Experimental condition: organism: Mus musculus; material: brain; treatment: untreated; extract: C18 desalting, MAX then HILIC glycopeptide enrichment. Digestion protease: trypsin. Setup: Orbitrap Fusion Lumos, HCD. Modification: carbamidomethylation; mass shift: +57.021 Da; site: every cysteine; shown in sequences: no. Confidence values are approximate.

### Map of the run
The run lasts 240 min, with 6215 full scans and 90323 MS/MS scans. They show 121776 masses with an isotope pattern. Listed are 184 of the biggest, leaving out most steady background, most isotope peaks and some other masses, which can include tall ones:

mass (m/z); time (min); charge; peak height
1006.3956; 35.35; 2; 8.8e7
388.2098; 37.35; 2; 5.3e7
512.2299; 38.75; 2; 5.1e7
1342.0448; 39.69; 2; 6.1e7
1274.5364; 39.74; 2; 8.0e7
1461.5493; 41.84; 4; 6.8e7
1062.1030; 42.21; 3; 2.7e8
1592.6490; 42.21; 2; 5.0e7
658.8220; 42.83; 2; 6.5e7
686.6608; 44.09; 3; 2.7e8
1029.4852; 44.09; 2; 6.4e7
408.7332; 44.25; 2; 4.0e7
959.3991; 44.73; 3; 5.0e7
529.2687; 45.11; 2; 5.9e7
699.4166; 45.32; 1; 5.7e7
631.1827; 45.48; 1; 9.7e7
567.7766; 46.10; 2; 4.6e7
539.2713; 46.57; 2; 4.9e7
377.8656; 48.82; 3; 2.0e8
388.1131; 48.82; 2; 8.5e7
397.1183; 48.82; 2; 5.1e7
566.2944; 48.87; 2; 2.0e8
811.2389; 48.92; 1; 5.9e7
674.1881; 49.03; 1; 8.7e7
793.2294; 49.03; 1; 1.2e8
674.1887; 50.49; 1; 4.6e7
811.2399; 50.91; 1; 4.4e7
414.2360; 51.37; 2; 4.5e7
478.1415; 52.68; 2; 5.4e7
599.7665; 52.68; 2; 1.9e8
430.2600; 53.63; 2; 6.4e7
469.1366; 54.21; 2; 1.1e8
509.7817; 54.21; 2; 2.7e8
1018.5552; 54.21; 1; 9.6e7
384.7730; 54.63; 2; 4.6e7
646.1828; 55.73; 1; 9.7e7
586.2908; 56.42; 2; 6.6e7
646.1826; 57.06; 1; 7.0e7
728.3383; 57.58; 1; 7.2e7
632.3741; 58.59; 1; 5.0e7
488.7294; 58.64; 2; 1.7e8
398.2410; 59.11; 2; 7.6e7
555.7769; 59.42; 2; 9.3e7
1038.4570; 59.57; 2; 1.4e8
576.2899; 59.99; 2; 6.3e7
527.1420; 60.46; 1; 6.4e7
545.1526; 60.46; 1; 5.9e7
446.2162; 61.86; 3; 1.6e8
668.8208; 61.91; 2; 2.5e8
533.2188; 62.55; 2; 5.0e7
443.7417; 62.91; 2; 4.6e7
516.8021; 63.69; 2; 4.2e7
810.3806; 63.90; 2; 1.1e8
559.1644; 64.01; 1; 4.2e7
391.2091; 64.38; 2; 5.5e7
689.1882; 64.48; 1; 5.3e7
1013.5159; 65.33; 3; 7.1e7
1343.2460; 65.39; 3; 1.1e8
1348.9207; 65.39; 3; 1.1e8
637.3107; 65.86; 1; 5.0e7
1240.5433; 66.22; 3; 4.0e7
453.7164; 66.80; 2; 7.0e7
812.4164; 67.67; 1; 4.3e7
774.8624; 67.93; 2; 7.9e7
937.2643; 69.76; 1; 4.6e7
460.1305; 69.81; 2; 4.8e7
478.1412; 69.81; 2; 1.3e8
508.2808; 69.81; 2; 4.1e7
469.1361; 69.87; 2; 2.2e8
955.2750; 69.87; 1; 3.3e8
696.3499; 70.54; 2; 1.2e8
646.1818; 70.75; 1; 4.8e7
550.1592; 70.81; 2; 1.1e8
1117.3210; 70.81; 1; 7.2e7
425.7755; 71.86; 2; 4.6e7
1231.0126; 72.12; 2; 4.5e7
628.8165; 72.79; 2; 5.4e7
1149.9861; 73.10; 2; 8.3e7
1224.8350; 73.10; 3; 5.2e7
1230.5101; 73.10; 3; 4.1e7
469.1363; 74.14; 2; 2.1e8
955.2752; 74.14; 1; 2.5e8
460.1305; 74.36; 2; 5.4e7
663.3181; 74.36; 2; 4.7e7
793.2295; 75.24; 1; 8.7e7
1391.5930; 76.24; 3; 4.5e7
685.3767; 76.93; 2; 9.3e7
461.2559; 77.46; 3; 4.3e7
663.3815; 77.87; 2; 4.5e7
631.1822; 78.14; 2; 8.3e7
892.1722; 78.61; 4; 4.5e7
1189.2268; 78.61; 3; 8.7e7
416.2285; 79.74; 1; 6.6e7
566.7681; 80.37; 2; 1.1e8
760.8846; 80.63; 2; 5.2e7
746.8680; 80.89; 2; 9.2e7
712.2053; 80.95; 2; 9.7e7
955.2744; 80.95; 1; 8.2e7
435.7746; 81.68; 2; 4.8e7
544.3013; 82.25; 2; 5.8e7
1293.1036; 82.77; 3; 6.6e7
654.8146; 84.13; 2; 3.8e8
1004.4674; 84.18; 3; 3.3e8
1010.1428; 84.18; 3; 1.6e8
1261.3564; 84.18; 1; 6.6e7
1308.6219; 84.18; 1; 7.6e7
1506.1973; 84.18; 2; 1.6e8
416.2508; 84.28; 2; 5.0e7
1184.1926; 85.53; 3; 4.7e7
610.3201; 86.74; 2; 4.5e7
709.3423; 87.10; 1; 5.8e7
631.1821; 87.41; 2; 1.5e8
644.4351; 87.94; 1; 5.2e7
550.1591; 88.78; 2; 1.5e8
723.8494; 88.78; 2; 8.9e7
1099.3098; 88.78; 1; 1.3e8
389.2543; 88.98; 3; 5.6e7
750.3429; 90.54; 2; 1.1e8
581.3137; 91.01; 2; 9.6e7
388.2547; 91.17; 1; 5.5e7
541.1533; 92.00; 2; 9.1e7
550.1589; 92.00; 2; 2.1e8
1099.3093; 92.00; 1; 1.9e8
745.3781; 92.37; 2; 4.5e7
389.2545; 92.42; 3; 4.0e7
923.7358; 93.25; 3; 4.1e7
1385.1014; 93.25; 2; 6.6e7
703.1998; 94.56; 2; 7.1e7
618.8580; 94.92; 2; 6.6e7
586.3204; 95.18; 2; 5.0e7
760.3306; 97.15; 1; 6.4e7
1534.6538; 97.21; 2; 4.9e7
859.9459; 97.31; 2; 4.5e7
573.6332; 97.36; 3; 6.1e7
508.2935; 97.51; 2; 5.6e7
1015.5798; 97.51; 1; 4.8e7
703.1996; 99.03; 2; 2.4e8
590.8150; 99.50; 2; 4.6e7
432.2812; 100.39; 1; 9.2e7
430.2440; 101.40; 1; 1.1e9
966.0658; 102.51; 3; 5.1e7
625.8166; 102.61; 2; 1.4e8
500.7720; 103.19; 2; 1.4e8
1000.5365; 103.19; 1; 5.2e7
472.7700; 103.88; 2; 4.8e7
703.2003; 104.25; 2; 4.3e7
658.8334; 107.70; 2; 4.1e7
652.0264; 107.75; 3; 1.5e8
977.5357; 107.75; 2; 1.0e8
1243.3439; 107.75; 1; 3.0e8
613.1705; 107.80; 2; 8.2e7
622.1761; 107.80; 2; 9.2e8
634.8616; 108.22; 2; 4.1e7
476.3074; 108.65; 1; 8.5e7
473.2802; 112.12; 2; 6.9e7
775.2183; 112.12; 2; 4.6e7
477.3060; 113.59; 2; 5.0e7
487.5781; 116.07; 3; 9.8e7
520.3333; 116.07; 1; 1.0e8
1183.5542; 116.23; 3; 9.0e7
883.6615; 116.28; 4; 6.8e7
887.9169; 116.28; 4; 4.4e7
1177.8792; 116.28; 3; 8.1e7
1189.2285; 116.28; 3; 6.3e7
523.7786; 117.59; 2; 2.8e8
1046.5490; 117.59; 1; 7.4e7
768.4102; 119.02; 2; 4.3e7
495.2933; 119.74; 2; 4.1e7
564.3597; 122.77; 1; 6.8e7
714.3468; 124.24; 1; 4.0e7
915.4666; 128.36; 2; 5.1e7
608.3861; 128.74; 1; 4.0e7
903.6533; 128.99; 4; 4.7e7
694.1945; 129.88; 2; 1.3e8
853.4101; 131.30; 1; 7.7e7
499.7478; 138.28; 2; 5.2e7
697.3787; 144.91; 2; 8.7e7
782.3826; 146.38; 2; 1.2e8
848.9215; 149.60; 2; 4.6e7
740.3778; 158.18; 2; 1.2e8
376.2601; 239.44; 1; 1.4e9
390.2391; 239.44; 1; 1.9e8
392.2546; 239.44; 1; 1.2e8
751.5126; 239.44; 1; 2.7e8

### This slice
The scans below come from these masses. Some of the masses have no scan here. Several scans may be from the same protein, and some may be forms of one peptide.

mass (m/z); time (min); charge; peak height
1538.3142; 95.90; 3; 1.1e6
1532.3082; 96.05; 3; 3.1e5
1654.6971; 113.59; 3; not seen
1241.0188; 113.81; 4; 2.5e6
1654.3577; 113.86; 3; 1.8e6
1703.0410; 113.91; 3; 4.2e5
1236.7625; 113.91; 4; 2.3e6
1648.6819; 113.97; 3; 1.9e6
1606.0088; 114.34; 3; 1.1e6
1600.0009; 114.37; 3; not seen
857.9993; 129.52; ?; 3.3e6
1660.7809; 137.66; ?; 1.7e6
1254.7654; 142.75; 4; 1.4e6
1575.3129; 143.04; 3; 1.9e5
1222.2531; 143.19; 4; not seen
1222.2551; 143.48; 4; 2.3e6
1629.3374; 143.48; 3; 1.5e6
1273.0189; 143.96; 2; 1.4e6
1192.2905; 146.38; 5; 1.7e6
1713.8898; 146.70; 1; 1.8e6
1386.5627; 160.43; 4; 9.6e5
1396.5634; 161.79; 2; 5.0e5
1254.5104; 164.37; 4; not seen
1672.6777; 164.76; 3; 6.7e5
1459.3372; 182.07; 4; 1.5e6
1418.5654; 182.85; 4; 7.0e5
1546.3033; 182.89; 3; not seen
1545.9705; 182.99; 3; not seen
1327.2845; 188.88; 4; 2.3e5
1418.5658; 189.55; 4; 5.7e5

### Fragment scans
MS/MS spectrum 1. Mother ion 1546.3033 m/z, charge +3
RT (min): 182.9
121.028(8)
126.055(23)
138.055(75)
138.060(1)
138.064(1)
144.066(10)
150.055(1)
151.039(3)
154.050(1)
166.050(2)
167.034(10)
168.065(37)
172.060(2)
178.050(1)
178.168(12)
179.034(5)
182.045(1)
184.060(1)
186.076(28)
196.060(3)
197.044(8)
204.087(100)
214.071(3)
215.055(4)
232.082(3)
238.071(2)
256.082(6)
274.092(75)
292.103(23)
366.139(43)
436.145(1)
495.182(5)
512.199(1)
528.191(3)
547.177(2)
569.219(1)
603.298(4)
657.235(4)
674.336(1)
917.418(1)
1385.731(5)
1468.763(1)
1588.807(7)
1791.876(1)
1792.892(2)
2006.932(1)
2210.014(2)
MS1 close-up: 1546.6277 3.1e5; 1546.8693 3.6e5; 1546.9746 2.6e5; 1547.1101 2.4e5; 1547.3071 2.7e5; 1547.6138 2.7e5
Assignments: no ion series assigned
Candidate sequences: unknown

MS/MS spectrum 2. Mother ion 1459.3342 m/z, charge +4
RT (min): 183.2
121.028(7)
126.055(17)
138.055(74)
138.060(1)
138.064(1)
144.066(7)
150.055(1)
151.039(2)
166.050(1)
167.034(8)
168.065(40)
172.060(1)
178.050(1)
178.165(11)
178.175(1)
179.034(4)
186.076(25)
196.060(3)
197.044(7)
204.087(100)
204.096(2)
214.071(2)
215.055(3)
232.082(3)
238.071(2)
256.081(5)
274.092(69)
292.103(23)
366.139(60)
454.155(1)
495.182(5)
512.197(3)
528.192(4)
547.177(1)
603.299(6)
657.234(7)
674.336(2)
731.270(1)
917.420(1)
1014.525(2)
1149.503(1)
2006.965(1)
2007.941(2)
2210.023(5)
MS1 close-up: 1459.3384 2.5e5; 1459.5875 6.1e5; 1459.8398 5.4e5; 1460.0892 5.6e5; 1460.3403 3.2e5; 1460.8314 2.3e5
Assignments: y5+ = 603.299; y6+ = 674.336; y8+ = 917.420; y10+ = 1149.503; HexNAc fragment = 138.055; HexNAc fragment = 144.066; HexNAc-2H2O = 168.065; HexNAc-H2O = 186.076; HexNAc = 204.087; NeuAc-H2O = 274.092; NeuAc = 292.103; HexHexNAc = 366.139; HexHexNAcFuc = 512.197; Hex2HexNAc = 528.192; HexHexNAcNeuAc = 657.234; Y0+ = 2006.965; Y1+ = 2210.023
Candidate sequences: {"AVISMLN(HexNAc6Hex8Fuc1NeuAc4)ETMNEAPEETK at M+2": "very likely"}
Source protein: Excitatory amino acid transporter 2 (Slc1a2, P43006)

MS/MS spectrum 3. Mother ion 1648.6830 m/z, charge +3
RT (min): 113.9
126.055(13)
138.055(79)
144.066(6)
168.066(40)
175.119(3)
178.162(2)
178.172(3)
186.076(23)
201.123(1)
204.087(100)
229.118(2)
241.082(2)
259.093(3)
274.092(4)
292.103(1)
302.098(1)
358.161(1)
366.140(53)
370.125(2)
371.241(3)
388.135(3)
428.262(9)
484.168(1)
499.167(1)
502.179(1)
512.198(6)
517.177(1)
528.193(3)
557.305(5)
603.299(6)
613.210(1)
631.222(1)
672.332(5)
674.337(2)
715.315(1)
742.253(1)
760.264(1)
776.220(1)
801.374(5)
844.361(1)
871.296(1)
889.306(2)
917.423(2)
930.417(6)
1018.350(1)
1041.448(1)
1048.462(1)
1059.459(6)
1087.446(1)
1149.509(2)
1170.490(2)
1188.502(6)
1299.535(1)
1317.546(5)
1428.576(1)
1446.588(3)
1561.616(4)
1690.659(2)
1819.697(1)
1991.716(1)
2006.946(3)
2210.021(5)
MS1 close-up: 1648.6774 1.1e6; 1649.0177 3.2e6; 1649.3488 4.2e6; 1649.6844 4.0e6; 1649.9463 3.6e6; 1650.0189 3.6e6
Assignments: y5+ = 603.299; y6+ = 674.337; y8+ = 917.423; y9+ = 1048.462; y10+ = 1149.509; HexNAc fragment = 138.055; HexNAc fragment = 144.066; HexNAc-2H2O = 168.066; HexNAc-H2O = 186.076; HexNAc = 204.087; NeuAc-H2O = 274.092; NeuAc = 292.103; HexHexNAc = 366.140; HexHexNAcFuc = 512.198; Hex2HexNAc = 528.193; Y0+ = 2006.946; Y1+ = 2210.021; int IS = 201.123; int EE-H2O = 241.082; int EE = 259.093
Candidate sequences: {"AVISMLNETMNEAPEETK plus an N-glycan near 2936 Da; its composition is open, taking the precursor as the M+1 isotope peak": "very likely"}
Source protein: Excitatory amino acid transporter 2 (Slc1a2, P43006)

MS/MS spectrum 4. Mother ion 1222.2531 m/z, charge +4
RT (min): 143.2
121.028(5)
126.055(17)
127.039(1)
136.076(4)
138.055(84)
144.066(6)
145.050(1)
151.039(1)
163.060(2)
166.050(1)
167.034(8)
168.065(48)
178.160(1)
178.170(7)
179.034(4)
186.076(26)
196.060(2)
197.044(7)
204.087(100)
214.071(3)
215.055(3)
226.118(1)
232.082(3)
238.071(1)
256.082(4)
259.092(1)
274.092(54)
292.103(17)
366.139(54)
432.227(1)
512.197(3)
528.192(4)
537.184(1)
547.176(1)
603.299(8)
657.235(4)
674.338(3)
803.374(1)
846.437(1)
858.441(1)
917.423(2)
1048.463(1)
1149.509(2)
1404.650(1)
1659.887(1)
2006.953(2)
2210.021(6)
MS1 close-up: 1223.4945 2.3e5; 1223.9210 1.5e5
Assignments: y5+ = 603.299; y6+ = 674.338; y7+ = 803.374; y8+ = 917.423; y9+ = 1048.463; y10+ = 1149.509; b8+ = 858.441; b13+ = 1404.650; HexNAc fragment = 138.055; HexNAc fragment = 144.066; HexNAc-2H2O = 168.065; HexNAc-H2O = 186.076; HexNAc = 204.087; NeuAc-H2O = 274.092; NeuAc = 292.103; HexHexNAc = 366.139; HexHexNAcFuc = 512.197; Hex2HexNAc = 528.192; HexHexNAcNeuAc = 657.235; Y0+ = 2006.953; Y1+ = 2210.021; int EE = 259.092
Candidate sequences: {"AVISMLN(HexNAc5Hex7Fuc1NeuAc2)ETMNEAPEETK at M+1": "very likely"}
Source protein: Excitatory amino acid transporter 2 (Slc1a2, P43006)

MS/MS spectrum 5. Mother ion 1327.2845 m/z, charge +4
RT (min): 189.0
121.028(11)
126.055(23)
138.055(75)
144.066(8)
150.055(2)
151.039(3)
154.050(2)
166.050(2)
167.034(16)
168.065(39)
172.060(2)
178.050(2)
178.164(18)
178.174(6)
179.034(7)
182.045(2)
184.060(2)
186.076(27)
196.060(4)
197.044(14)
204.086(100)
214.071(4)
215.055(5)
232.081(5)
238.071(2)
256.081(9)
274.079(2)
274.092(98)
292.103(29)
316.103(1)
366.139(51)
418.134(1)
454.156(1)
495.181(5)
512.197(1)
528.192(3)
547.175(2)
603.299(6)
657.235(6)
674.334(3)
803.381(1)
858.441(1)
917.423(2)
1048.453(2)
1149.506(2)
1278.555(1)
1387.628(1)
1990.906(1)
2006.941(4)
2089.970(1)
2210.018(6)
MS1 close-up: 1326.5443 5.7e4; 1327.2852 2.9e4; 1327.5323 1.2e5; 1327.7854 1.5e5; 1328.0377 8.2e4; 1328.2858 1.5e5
Assignments: y5+ = 603.299; y6+ = 674.334; y7+ = 803.381; y8+ = 917.423; y9+ = 1048.453; y10+ = 1149.506; y11+ = 1278.555; b8+ = 858.441; b13-NH3+ = 1387.628; HexNAc fragment = 138.055; HexNAc fragment = 144.066; HexNAc-2H2O = 168.065; HexNAc-H2O = 186.076; HexNAc = 204.086; NeuAc-H2O = 274.092; NeuAc = 292.103; HexHexNAc = 366.139; HexHexNAcFuc = 512.197; Hex2HexNAc = 528.192; HexHexNAcNeuAc = 657.235; Y0+ = 2006.941; Y1+ = 2210.018
Candidate sequences: {"AVISMLN(HexNAc5Hex6Fuc1NeuAc4)ETMNEAPEETK at M+1": "very likely"}
Source protein: Excitatory amino acid transporter 2 (Slc1a2, P43006)

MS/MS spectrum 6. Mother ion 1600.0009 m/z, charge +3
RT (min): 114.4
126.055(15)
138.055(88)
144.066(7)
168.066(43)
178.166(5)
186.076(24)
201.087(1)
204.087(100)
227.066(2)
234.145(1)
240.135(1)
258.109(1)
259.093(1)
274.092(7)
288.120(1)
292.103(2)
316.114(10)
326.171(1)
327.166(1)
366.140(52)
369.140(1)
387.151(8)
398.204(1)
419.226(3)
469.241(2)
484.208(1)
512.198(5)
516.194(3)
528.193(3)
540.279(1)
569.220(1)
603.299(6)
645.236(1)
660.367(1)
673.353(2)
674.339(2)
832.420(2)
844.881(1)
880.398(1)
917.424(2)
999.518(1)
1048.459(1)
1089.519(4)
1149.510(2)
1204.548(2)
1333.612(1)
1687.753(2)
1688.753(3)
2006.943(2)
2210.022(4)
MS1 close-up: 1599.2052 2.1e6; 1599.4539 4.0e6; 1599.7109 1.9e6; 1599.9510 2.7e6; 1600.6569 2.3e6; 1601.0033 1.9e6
Assignments: y5+ = 603.299; y6+ = 674.339; y8+ = 917.424; y9+ = 1048.459; y10+ = 1149.510; b12+ = 1333.612; HexNAc fragment = 138.055; HexNAc fragment = 144.066; HexNAc-2H2O = 168.066; HexNAc-H2O = 186.076; HexNAc = 204.087; HexHexNAc = 366.140; HexHexNAcFuc = 512.198; Hex2HexNAc = 528.193; Y0+ = 2006.943; Y1+ = 2210.022; int EA = 201.087; int EE = 259.093
Candidate sequences: {"AVISMLNETMNEAPEETK carrying about 2791 Da of N-glycan of unsettled composition": "very likely"}
Source protein: Excitatory amino acid transporter 2 (Slc1a2, P43006)

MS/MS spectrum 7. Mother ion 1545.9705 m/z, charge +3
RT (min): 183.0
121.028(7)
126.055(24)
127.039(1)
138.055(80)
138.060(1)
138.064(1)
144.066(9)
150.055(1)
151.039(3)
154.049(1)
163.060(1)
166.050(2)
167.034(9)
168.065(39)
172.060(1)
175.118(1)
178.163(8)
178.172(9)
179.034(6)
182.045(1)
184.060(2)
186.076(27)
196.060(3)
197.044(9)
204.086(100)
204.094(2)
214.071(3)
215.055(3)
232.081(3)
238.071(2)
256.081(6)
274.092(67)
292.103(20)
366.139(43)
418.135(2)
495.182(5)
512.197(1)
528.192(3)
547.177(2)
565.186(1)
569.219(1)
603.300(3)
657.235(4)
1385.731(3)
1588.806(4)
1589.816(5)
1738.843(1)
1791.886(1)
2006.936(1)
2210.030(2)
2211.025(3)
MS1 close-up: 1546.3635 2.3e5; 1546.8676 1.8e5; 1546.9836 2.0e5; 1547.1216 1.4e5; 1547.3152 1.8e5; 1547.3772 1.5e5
Assignments: no ion series assigned
Candidate sequences: unknown

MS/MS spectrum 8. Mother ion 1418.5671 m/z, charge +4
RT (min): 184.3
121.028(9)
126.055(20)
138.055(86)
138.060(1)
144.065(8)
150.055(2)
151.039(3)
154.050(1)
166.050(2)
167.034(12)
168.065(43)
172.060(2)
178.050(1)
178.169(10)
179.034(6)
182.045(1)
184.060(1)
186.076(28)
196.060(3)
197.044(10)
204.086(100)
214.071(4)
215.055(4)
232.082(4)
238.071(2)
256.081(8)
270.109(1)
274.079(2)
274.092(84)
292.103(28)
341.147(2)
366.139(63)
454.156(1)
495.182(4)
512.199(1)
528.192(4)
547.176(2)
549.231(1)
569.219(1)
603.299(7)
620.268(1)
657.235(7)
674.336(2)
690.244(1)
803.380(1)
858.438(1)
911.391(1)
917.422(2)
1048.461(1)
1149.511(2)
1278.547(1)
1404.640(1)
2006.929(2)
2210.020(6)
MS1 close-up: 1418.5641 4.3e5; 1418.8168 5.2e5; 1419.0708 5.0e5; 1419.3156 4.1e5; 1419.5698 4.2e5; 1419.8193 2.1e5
Assignments: y5+ = 603.299; y6+ = 674.336; y7+ = 803.380; y8+ = 917.422; y9+ = 1048.461; y10+ = 1149.511; y11+ = 1278.547; b8+ = 858.438; b13+ = 1404.640; HexNAc fragment = 138.055; HexNAc fragment = 144.065; HexNAc-2H2O = 168.065; HexNAc-H2O = 186.076; HexNAc = 204.086; NeuAc-H2O = 274.092; NeuAc = 292.103; HexHexNAc = 366.139; HexHexNAcFuc = 512.199; Hex2HexNAc = 528.192; HexHexNAcNeuAc = 657.235; Y0+ = 2006.929; Y1+ = 2210.020
Candidate sequences: {"AVISMLN(HexNAc6Hex7Fuc1NeuAc4)ETMNEAPEETK at M+1": "very likely"}
Source protein: Excitatory amino acid transporter 2 (Slc1a2, P43006)

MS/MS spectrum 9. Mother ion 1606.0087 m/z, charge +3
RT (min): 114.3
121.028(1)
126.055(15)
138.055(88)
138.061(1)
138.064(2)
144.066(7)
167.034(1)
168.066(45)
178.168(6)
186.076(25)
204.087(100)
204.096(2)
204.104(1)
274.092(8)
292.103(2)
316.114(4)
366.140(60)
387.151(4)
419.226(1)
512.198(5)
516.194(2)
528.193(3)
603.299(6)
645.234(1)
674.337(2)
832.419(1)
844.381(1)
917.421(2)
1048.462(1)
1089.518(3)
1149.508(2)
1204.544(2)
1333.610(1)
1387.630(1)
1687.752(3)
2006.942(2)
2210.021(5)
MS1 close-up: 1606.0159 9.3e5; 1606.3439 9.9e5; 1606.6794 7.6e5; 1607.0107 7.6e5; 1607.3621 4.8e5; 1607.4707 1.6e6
Assignments: y5+ = 603.299; y6+ = 674.337; y8+ = 917.421; y9+ = 1048.462; y10+ = 1149.508; b12+ = 1333.610; b13-NH3+ = 1387.630; HexNAc fragment = 138.055; HexNAc fragment = 144.066; HexNAc-2H2O = 168.066; HexNAc-H2O = 186.076; HexNAc = 204.087; HexHexNAc = 366.140; HexHexNAcFuc = 512.198; Hex2HexNAc = 528.193; Y0+ = 2006.942; Y1+ = 2210.021
Candidate sequences: {"AVISMLNETMNEAPEETK carrying about 2807 Da of N-glycan of unsettled composition, taking the precursor as the M+2 isotope peak": "very likely"}
Source protein: Excitatory amino acid transporter 2 (Slc1a2, P43006)

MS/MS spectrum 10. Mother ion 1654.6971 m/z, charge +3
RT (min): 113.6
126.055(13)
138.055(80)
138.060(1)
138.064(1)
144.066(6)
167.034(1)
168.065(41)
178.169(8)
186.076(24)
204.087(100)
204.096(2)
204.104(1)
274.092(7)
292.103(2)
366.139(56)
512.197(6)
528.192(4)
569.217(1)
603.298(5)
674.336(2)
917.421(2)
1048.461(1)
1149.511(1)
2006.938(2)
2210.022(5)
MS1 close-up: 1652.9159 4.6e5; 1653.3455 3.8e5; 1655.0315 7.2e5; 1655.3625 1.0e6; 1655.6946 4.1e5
Assignments: y5+ = 603.298; y6+ = 674.336; y8+ = 917.421; y9+ = 1048.461; y10+ = 1149.511; HexNAc fragment = 138.055; HexNAc fragment = 144.066; HexNAc-2H2O = 168.065; HexNAc-H2O = 186.076; HexNAc = 204.087; HexHexNAc = 366.139; HexHexNAcFuc = 512.197; Hex2HexNAc = 528.192; Y0+ = 2006.938; Y1+ = 2210.022
Candidate sequences: {"AVISMLNETMNEAPEETK carrying about 2953 Da of N-glycan of unsettled composition, taking the precursor as the M+2 isotope peak": "very likely"}
Source protein: Excitatory amino acid transporter 2 (Slc1a2, P43006)

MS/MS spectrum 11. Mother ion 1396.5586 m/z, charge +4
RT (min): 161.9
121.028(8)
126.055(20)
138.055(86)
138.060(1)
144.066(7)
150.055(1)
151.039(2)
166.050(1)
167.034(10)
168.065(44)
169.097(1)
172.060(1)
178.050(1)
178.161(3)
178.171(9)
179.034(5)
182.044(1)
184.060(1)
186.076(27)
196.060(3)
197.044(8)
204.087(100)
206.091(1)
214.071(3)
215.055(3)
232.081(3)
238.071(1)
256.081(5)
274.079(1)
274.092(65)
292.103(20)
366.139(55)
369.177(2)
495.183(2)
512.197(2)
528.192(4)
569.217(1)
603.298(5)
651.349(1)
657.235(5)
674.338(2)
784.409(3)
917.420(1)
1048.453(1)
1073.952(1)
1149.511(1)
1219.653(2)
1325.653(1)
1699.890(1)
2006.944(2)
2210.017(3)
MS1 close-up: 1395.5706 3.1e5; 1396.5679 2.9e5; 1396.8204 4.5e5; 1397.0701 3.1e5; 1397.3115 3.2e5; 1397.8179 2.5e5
Assignments: y5+ = 603.298; y6+ = 674.338; y8+ = 917.420; y9+ = 1048.453; y10+ = 1149.511; HexNAc fragment = 138.055; HexNAc fragment = 144.066; HexNAc-2H2O = 168.065; HexNAc-H2O = 186.076; HexNAc = 204.087; NeuAc-H2O = 274.092; NeuAc = 292.103; HexHexNAc = 366.139; HexHexNAcFuc = 512.197; Hex2HexNAc = 528.192; HexHexNAcNeuAc = 657.235; Y0+ = 2006.944; Y1+ = 2210.017; int AP = 169.097
Candidate sequences: {"AVISMLN(HexNAc7Hex7Fuc1NeuAc3)ETMNEAPEETK at M+1": "very likely"}
Source protein: Excitatory amino acid transporter 2 (Slc1a2, P43006)

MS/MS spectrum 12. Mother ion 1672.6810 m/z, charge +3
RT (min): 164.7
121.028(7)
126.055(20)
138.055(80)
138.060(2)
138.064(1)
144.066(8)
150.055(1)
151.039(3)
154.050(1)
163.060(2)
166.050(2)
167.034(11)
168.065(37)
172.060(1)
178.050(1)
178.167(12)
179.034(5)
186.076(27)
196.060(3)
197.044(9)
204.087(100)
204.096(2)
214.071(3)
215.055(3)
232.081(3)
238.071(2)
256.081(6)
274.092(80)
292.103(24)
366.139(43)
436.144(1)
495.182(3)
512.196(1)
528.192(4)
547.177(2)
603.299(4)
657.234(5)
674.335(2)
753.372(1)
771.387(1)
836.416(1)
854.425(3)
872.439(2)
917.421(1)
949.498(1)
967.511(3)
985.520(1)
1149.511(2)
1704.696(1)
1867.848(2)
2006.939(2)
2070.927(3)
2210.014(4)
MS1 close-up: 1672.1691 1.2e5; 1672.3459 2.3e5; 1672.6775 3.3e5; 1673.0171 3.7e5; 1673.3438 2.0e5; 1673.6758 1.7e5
Assignments: y5+ = 603.299; y6+ = 674.335; y8+ = 917.421; y10+ = 1149.511; HexNAc fragment = 138.055; HexNAc fragment = 144.066; HexNAc-2H2O = 168.065; HexNAc-H2O = 186.076; HexNAc = 204.087; NeuAc-H2O = 274.092; NeuAc = 292.103; HexHexNAc = 366.139; HexHexNAcFuc = 512.196; Hex2HexNAc = 528.192; HexHexNAcNeuAc = 657.234; Y0+ = 2006.939; Y1+ = 2210.014
Candidate sequences: {"AVISMLN(HexNAc5Hex6Fuc1NeuAc3)ETMNEAPEETK at M+2": "very likely"}
Source protein: Excitatory amino acid transporter 2 (Slc1a2, P43006)

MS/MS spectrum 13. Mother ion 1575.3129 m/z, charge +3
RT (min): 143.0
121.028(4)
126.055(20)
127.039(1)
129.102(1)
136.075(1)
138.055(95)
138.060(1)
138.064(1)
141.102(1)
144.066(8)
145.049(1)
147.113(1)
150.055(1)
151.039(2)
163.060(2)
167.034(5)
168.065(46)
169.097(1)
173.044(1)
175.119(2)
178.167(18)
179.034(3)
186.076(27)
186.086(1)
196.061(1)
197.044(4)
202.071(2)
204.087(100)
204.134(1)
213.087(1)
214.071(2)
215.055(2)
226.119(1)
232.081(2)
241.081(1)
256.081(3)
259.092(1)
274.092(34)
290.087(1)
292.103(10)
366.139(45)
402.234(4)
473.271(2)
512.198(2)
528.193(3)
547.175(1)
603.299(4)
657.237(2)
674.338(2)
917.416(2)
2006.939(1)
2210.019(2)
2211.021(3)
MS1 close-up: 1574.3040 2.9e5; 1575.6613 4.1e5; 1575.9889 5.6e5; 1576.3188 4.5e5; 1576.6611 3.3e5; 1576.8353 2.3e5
Assignments: y1+ = 147.113; y5+ = 603.299; y6+ = 674.338; y8+ = 917.416; y1-H2O+ = 129.102; HexNAc fragment = 138.055; HexNAc fragment = 144.066; HexNAc-2H2O = 168.065; HexNAc-H2O = 186.076; HexNAc = 204.087; NeuAc-H2O = 274.092; NeuAc = 292.103; HexHexNAc = 366.139; HexHexNAcFuc = 512.198; Hex2HexNAc = 528.193; HexHexNAcNeuAc = 657.237; Y0+ = 2006.939; Y1+ = 2210.019; int AP-CO = 141.102; int AP = 169.097; int EE-H2O = 241.081; int EE = 259.092; Y1+ 13C = 2211.021
Candidate sequences: {"AVISMLN(HexNAc5Hex6Fuc1NeuAc2)ETMNEAPEETK at M+1": "very likely"}
Source protein: Excitatory amino acid transporter 2 (Slc1a2, P43006)

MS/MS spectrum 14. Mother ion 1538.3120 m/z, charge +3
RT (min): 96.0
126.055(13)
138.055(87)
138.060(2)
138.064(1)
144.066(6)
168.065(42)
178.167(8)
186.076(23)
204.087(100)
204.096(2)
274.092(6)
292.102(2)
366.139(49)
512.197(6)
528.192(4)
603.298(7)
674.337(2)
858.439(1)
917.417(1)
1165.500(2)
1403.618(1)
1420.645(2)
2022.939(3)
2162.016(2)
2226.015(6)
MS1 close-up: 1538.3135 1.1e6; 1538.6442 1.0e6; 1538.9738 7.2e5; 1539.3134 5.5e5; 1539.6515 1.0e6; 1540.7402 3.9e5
Assignments: y5+ = 603.298; y6+ = 674.337; y8+ = 917.417; y10+ = 1165.500; b8+ = 858.439; b13+ = 1420.645; b13-NH3+ = 1403.618; HexNAc fragment = 138.055; HexNAc fragment = 144.066; HexNAc-2H2O = 168.065; HexNAc-H2O = 186.076; HexNAc = 204.087; HexHexNAc = 366.139; HexHexNAcFuc = 512.197; Hex2HexNAc = 528.192; Y0+ = 2022.939; Y1+ = 2226.015
Candidate sequences: {"AVISMLNETM(ox)NEAPEETK plus an N-glycan near 2588 Da; its composition is open, taking the precursor as the M+2 isotope peak": "very likely"}
Source protein: Excitatory amino acid transporter 2 (Slc1a2, P43006)

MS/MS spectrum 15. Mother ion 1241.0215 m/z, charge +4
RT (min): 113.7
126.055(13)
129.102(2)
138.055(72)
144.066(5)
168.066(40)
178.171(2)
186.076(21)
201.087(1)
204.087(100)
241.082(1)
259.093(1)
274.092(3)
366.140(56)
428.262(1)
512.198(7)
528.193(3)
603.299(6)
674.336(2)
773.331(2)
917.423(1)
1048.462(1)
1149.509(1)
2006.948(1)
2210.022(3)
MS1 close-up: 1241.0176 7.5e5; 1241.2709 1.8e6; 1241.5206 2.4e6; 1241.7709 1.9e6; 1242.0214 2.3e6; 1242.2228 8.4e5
Assignments: y5+ = 603.299; y6+ = 674.336; y8+ = 917.423; y9+ = 1048.462; y10+ = 1149.509; y1-H2O+ = 129.102; HexNAc fragment = 138.055; HexNAc fragment = 144.066; HexNAc-2H2O = 168.066; HexNAc-H2O = 186.076; HexNAc = 204.087; HexHexNAc = 366.140; HexHexNAcFuc = 512.198; Hex2HexNAc = 528.193; Y0+ = 2006.948; Y1+ = 2210.022; int EA = 201.087; int EE-H2O = 241.082; int EE = 259.093
Candidate sequences: {"AVISMLNETMNEAPEETK carrying about 2953 Da of N-glycan of unsettled composition, taking the precursor as the M+1 isotope peak": "very likely"}
Source protein: Excitatory amino acid transporter 2 (Slc1a2, P43006)

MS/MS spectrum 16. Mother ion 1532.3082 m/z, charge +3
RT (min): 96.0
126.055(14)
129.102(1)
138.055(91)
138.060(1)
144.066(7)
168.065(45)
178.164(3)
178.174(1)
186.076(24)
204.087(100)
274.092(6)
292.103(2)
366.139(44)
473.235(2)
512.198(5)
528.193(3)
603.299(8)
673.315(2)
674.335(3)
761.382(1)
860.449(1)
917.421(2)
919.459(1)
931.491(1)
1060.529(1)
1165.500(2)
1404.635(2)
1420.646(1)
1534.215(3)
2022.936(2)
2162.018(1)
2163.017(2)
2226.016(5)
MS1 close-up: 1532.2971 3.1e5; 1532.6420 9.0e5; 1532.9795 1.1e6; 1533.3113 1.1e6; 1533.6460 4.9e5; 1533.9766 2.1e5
Assignments: y5+ = 603.299; y6+ = 674.335; y8+ = 917.421; y10+ = 1165.500; b13+ = 1420.646; y1-H2O+ = 129.102; HexNAc fragment = 138.055; HexNAc fragment = 144.066; HexNAc-2H2O = 168.065; HexNAc-H2O = 186.076; HexNAc = 204.087; NeuAc-H2O = 274.092; NeuAc = 292.103; HexHexNAc = 366.139; HexHexNAcFuc = 512.198; Hex2HexNAc = 528.193; Y0+ = 2022.936; Y1+ = 2226.016
Candidate sequences: {"AVISMLNETM(ox)NEAPEETK with an N-glycan of about 2571 Da, composition not settled, taking the precursor as the M+1 isotope peak": "very likely"}
Source protein: Excitatory amino acid transporter 2 (Slc1a2, P43006)

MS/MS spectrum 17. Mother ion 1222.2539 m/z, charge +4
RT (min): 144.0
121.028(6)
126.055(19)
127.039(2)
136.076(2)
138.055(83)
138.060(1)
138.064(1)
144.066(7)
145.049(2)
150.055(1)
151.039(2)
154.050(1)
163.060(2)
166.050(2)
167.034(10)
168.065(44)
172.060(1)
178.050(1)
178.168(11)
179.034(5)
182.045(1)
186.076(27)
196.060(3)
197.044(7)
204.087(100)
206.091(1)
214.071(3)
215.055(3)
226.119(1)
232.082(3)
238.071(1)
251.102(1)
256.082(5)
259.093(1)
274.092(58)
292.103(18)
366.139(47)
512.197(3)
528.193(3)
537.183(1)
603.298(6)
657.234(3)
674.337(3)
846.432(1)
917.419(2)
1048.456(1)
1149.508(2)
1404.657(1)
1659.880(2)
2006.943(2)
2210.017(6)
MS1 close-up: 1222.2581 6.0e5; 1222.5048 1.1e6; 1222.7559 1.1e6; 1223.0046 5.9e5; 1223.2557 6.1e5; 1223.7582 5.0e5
Assignments: y5+ = 603.298; y6+ = 674.337; y8+ = 917.419; y9+ = 1048.456; y10+ = 1149.508; b13+ = 1404.657; HexNAc fragment = 138.055; HexNAc fragment = 144.066; HexNAc-2H2O = 168.065; HexNAc-H2O = 186.076; HexNAc = 204.087; NeuAc-H2O = 274.092; NeuAc = 292.103; HexHexNAc = 366.139; HexHexNAcFuc = 512.197; Hex2HexNAc = 528.193; HexHexNAcNeuAc = 657.234; Y0+ = 2006.943; Y1+ = 2210.017; int EE = 259.093
Candidate sequences: {"AVISMLN(HexNAc5Hex7Fuc1NeuAc2)ETMNEAPEETK at M+1": "very likely"}
Source protein: Excitatory amino acid transporter 2 (Slc1a2, P43006)

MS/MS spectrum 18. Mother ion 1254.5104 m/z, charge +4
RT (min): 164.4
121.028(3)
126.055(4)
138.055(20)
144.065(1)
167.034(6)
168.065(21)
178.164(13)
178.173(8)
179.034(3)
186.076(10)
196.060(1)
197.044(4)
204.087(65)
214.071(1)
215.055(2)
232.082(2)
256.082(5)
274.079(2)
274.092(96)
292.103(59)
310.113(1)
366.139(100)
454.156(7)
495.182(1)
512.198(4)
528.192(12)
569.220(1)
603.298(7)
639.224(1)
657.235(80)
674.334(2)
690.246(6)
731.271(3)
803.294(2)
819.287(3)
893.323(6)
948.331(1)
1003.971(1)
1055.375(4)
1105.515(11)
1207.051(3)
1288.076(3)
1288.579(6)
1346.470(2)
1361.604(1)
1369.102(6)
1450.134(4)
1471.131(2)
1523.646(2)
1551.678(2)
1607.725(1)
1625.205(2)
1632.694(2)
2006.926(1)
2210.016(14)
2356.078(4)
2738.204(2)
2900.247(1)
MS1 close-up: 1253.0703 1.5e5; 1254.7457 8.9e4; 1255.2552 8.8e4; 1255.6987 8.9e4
Assignments: no ion series assigned
Candidate sequences: no confident match

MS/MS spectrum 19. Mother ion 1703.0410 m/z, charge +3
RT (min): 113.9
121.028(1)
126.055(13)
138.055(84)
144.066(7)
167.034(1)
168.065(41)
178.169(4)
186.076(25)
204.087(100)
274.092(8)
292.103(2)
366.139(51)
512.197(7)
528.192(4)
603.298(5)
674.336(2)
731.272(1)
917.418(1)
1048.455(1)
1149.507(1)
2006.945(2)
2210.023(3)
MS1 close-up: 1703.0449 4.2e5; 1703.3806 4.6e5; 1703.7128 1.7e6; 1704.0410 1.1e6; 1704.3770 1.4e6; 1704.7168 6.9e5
Assignments: y5+ = 603.298; y6+ = 674.336; y8+ = 917.418; y9+ = 1048.455; y10+ = 1149.507; HexNAc fragment = 138.055; HexNAc fragment = 144.066; HexNAc-2H2O = 168.065; HexNAc-H2O = 186.076; HexNAc = 204.087; NeuAc-H2O = 274.092; NeuAc = 292.103; HexHexNAc = 366.139; HexHexNAcFuc = 512.197; Hex2HexNAc = 528.192; Y0+ = 2006.945; Y1+ = 2210.023
Candidate sequences: {"AVISMLNETMNEAPEETK with an N-glycan of about 3098 Da, composition not settled, taking the precursor as the M+2 isotope peak": "very likely"}
Source protein: Excitatory amino acid transporter 2 (Slc1a2, P43006)

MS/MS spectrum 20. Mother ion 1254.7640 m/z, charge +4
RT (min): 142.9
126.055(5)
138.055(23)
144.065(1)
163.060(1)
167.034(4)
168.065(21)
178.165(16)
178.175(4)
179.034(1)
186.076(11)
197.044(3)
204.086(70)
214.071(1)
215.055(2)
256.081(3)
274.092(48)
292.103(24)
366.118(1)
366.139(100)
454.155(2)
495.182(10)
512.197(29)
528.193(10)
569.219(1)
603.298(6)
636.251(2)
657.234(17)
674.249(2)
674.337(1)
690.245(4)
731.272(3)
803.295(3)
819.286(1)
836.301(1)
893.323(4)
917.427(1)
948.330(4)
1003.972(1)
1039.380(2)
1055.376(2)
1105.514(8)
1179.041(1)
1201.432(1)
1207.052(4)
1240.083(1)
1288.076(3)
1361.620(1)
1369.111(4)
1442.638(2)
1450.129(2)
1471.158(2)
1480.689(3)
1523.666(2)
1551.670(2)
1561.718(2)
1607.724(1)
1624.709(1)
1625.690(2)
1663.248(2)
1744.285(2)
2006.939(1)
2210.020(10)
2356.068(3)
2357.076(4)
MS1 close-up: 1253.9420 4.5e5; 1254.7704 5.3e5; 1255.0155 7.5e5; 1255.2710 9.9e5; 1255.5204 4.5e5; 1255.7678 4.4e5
Assignments: no ion series assigned
Candidate sequences: no reliable match

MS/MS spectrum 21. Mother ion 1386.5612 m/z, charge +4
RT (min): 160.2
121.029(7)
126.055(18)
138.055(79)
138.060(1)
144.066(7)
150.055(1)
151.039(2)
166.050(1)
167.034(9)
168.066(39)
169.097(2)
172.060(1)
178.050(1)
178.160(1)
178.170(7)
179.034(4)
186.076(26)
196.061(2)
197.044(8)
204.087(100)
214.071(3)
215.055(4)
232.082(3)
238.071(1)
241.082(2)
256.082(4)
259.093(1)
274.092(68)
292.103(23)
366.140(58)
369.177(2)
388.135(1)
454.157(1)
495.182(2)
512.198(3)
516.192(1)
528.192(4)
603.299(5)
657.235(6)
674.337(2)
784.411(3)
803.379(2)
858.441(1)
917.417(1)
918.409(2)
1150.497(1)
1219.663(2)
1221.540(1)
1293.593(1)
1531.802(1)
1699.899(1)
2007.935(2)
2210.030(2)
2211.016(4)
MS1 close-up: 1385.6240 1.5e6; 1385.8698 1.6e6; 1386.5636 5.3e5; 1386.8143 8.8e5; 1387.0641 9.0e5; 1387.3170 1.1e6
Assignments: no ion series assigned
Candidate sequences: none found

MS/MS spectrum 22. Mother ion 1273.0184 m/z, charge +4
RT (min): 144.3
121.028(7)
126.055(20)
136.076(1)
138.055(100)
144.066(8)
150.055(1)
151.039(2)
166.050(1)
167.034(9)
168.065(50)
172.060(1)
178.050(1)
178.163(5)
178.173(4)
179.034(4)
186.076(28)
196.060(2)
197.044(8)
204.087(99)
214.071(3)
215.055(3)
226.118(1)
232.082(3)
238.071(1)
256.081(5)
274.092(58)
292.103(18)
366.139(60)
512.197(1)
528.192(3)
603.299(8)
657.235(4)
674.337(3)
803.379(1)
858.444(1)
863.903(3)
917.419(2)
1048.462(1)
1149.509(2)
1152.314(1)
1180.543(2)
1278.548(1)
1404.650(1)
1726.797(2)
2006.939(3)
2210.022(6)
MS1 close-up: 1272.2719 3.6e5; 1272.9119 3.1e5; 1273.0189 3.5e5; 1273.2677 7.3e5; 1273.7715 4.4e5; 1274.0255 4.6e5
Assignments: y5+ = 603.299; y6+ = 674.337; y7+ = 803.379; y8+ = 917.419; y9+ = 1048.462; y10+ = 1149.509; y11+ = 1278.548; b8+ = 858.444; b13+ = 1404.650; HexNAc fragment = 138.055; HexNAc fragment = 144.066; HexNAc-2H2O = 168.065; HexNAc-H2O = 186.076; HexNAc = 204.087; NeuAc-H2O = 274.092; NeuAc = 292.103; HexHexNAc = 366.139; HexHexNAcFuc = 512.197; Hex2HexNAc = 528.192; HexHexNAcNeuAc = 657.235; Y0+ = 2006.939; Y1+ = 2210.022
Candidate sequences: {"AVISMLN(HexNAc6Hex7Fuc1NeuAc2)ETMNEAPEETK at M+1": "very likely"}
Source protein: Excitatory amino acid transporter 2 (Slc1a2, P43006)

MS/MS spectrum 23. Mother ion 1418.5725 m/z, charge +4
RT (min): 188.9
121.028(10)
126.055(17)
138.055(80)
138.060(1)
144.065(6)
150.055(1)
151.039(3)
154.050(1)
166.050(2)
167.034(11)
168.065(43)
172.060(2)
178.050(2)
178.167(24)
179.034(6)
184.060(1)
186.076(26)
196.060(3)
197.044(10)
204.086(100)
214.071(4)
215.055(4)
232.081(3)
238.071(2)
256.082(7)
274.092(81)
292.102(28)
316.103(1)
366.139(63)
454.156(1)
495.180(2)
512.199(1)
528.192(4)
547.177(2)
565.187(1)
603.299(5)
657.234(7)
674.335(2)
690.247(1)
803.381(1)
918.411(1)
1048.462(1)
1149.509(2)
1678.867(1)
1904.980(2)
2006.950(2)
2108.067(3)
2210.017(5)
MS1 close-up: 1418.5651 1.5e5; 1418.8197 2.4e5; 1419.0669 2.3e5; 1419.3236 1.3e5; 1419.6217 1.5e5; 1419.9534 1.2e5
Assignments: y5+ = 603.299; y6+ = 674.335; y7+ = 803.381; y9+ = 1048.462; y10+ = 1149.509; HexNAc fragment = 138.055; HexNAc fragment = 144.065; HexNAc-2H2O = 168.065; HexNAc-H2O = 186.076; HexNAc = 204.086; NeuAc-H2O = 274.092; NeuAc = 292.102; HexHexNAc = 366.139; HexHexNAcFuc = 512.199; Hex2HexNAc = 528.192; HexHexNAcNeuAc = 657.234; Y0+ = 2006.950; Y1+ = 2210.017
Candidate sequences: {"AVISMLN(HexNAc6Hex7Fuc1NeuAc4)ETMNEAPEETK at M+1": "very likely"}
Source protein: Excitatory amino acid transporter 2 (Slc1a2, P43006)

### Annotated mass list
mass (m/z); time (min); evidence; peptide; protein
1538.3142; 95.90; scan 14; AVISMLNETM(ox)NEAPEETK, glycosylated (about 2588 Da of glycan, composition uncertain), taking the precursor as the M+2 isotope peak; Slc1a2
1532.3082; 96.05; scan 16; AVISMLNETM(ox)NEAPEETK with an N-glycan of about 2571 Da, composition not settled, taking the precursor as the M+1 isotope peak; Slc1a2
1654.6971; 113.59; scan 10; AVISMLNETMNEAPEETK carrying about 2953 Da of N-glycan of unsettled composition, taking the precursor as the M+2 isotope peak; Slc1a2
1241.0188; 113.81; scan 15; AVISMLNETMNEAPEETK with an N-glycan of about 2953 Da, composition not settled, taking the precursor as the M+1 isotope peak; Slc1a2
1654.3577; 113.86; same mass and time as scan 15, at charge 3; AVISMLNETMNEAPEETK with an N-glycan of about 2953 Da, composition not settled, taking the precursor as the M+1 isotope peak; Slc1a2
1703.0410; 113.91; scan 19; AVISMLNETMNEAPEETK, glycosylated (about 3098 Da of glycan, composition uncertain), taking the precursor as the M+2 isotope peak; Slc1a2
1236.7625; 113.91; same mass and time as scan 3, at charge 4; AVISMLNETMNEAPEETK carrying about 2936 Da of N-glycan of unsettled composition, taking the precursor as the M+1 isotope peak; Slc1a2
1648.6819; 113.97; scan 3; AVISMLNETMNEAPEETK, glycosylated (about 2936 Da of glycan, composition uncertain), taking the precursor as the M+1 isotope peak; Slc1a2
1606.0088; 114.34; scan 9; AVISMLNETMNEAPEETK carrying about 2807 Da of N-glycan of unsettled composition, taking the precursor as the M+2 isotope peak; Slc1a2
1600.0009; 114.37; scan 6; AVISMLNETMNEAPEETK plus an N-glycan near 2791 Da; its composition is open; Slc1a2
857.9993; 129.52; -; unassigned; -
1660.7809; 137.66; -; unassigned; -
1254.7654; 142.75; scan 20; unassigned; -
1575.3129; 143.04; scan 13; AVISMLN(HexNAc5Hex6Fuc1NeuAc2)ETMNEAPEETK at M+1; Slc1a2
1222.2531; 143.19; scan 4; AVISMLN(HexNAc5Hex7Fuc1NeuAc2)ETMNEAPEETK at M+1; Slc1a2
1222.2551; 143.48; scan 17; AVISMLN(HexNAc5Hex7Fuc1NeuAc2)ETMNEAPEETK at M+1; Slc1a2
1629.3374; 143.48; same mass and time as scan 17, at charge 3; AVISMLN(HexNAc5Hex7Fuc1NeuAc2)ETMNEAPEETK at M+1; Slc1a2
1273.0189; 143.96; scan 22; AVISMLN(HexNAc6Hex7Fuc1NeuAc2)ETMNEAPEETK at M+1; Slc1a2
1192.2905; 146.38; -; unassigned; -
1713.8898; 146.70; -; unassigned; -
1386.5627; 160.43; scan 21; unassigned; -
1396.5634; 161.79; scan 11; AVISMLN(HexNAc7Hex7Fuc1NeuAc3)ETMNEAPEETK at M+1; Slc1a2
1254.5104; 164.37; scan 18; unassigned; -
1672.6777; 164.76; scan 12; AVISMLN(HexNAc5Hex6Fuc1NeuAc3)ETMNEAPEETK at M+2; Slc1a2
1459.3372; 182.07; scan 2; AVISMLN(HexNAc6Hex8Fuc1NeuAc4)ETMNEAPEETK at M+2; Slc1a2
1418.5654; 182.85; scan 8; AVISMLN(HexNAc6Hex7Fuc1NeuAc4)ETMNEAPEETK at M+1; Slc1a2
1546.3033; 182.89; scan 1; unassigned; -
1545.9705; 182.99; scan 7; unassigned; -
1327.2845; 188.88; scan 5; AVISMLN(HexNAc5Hex6Fuc1NeuAc4)ETMNEAPEETK at M+1; Slc1a2
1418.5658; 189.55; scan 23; AVISMLN(HexNAc6Hex7Fuc1NeuAc4)ETMNEAPEETK at M+1; Slc1a2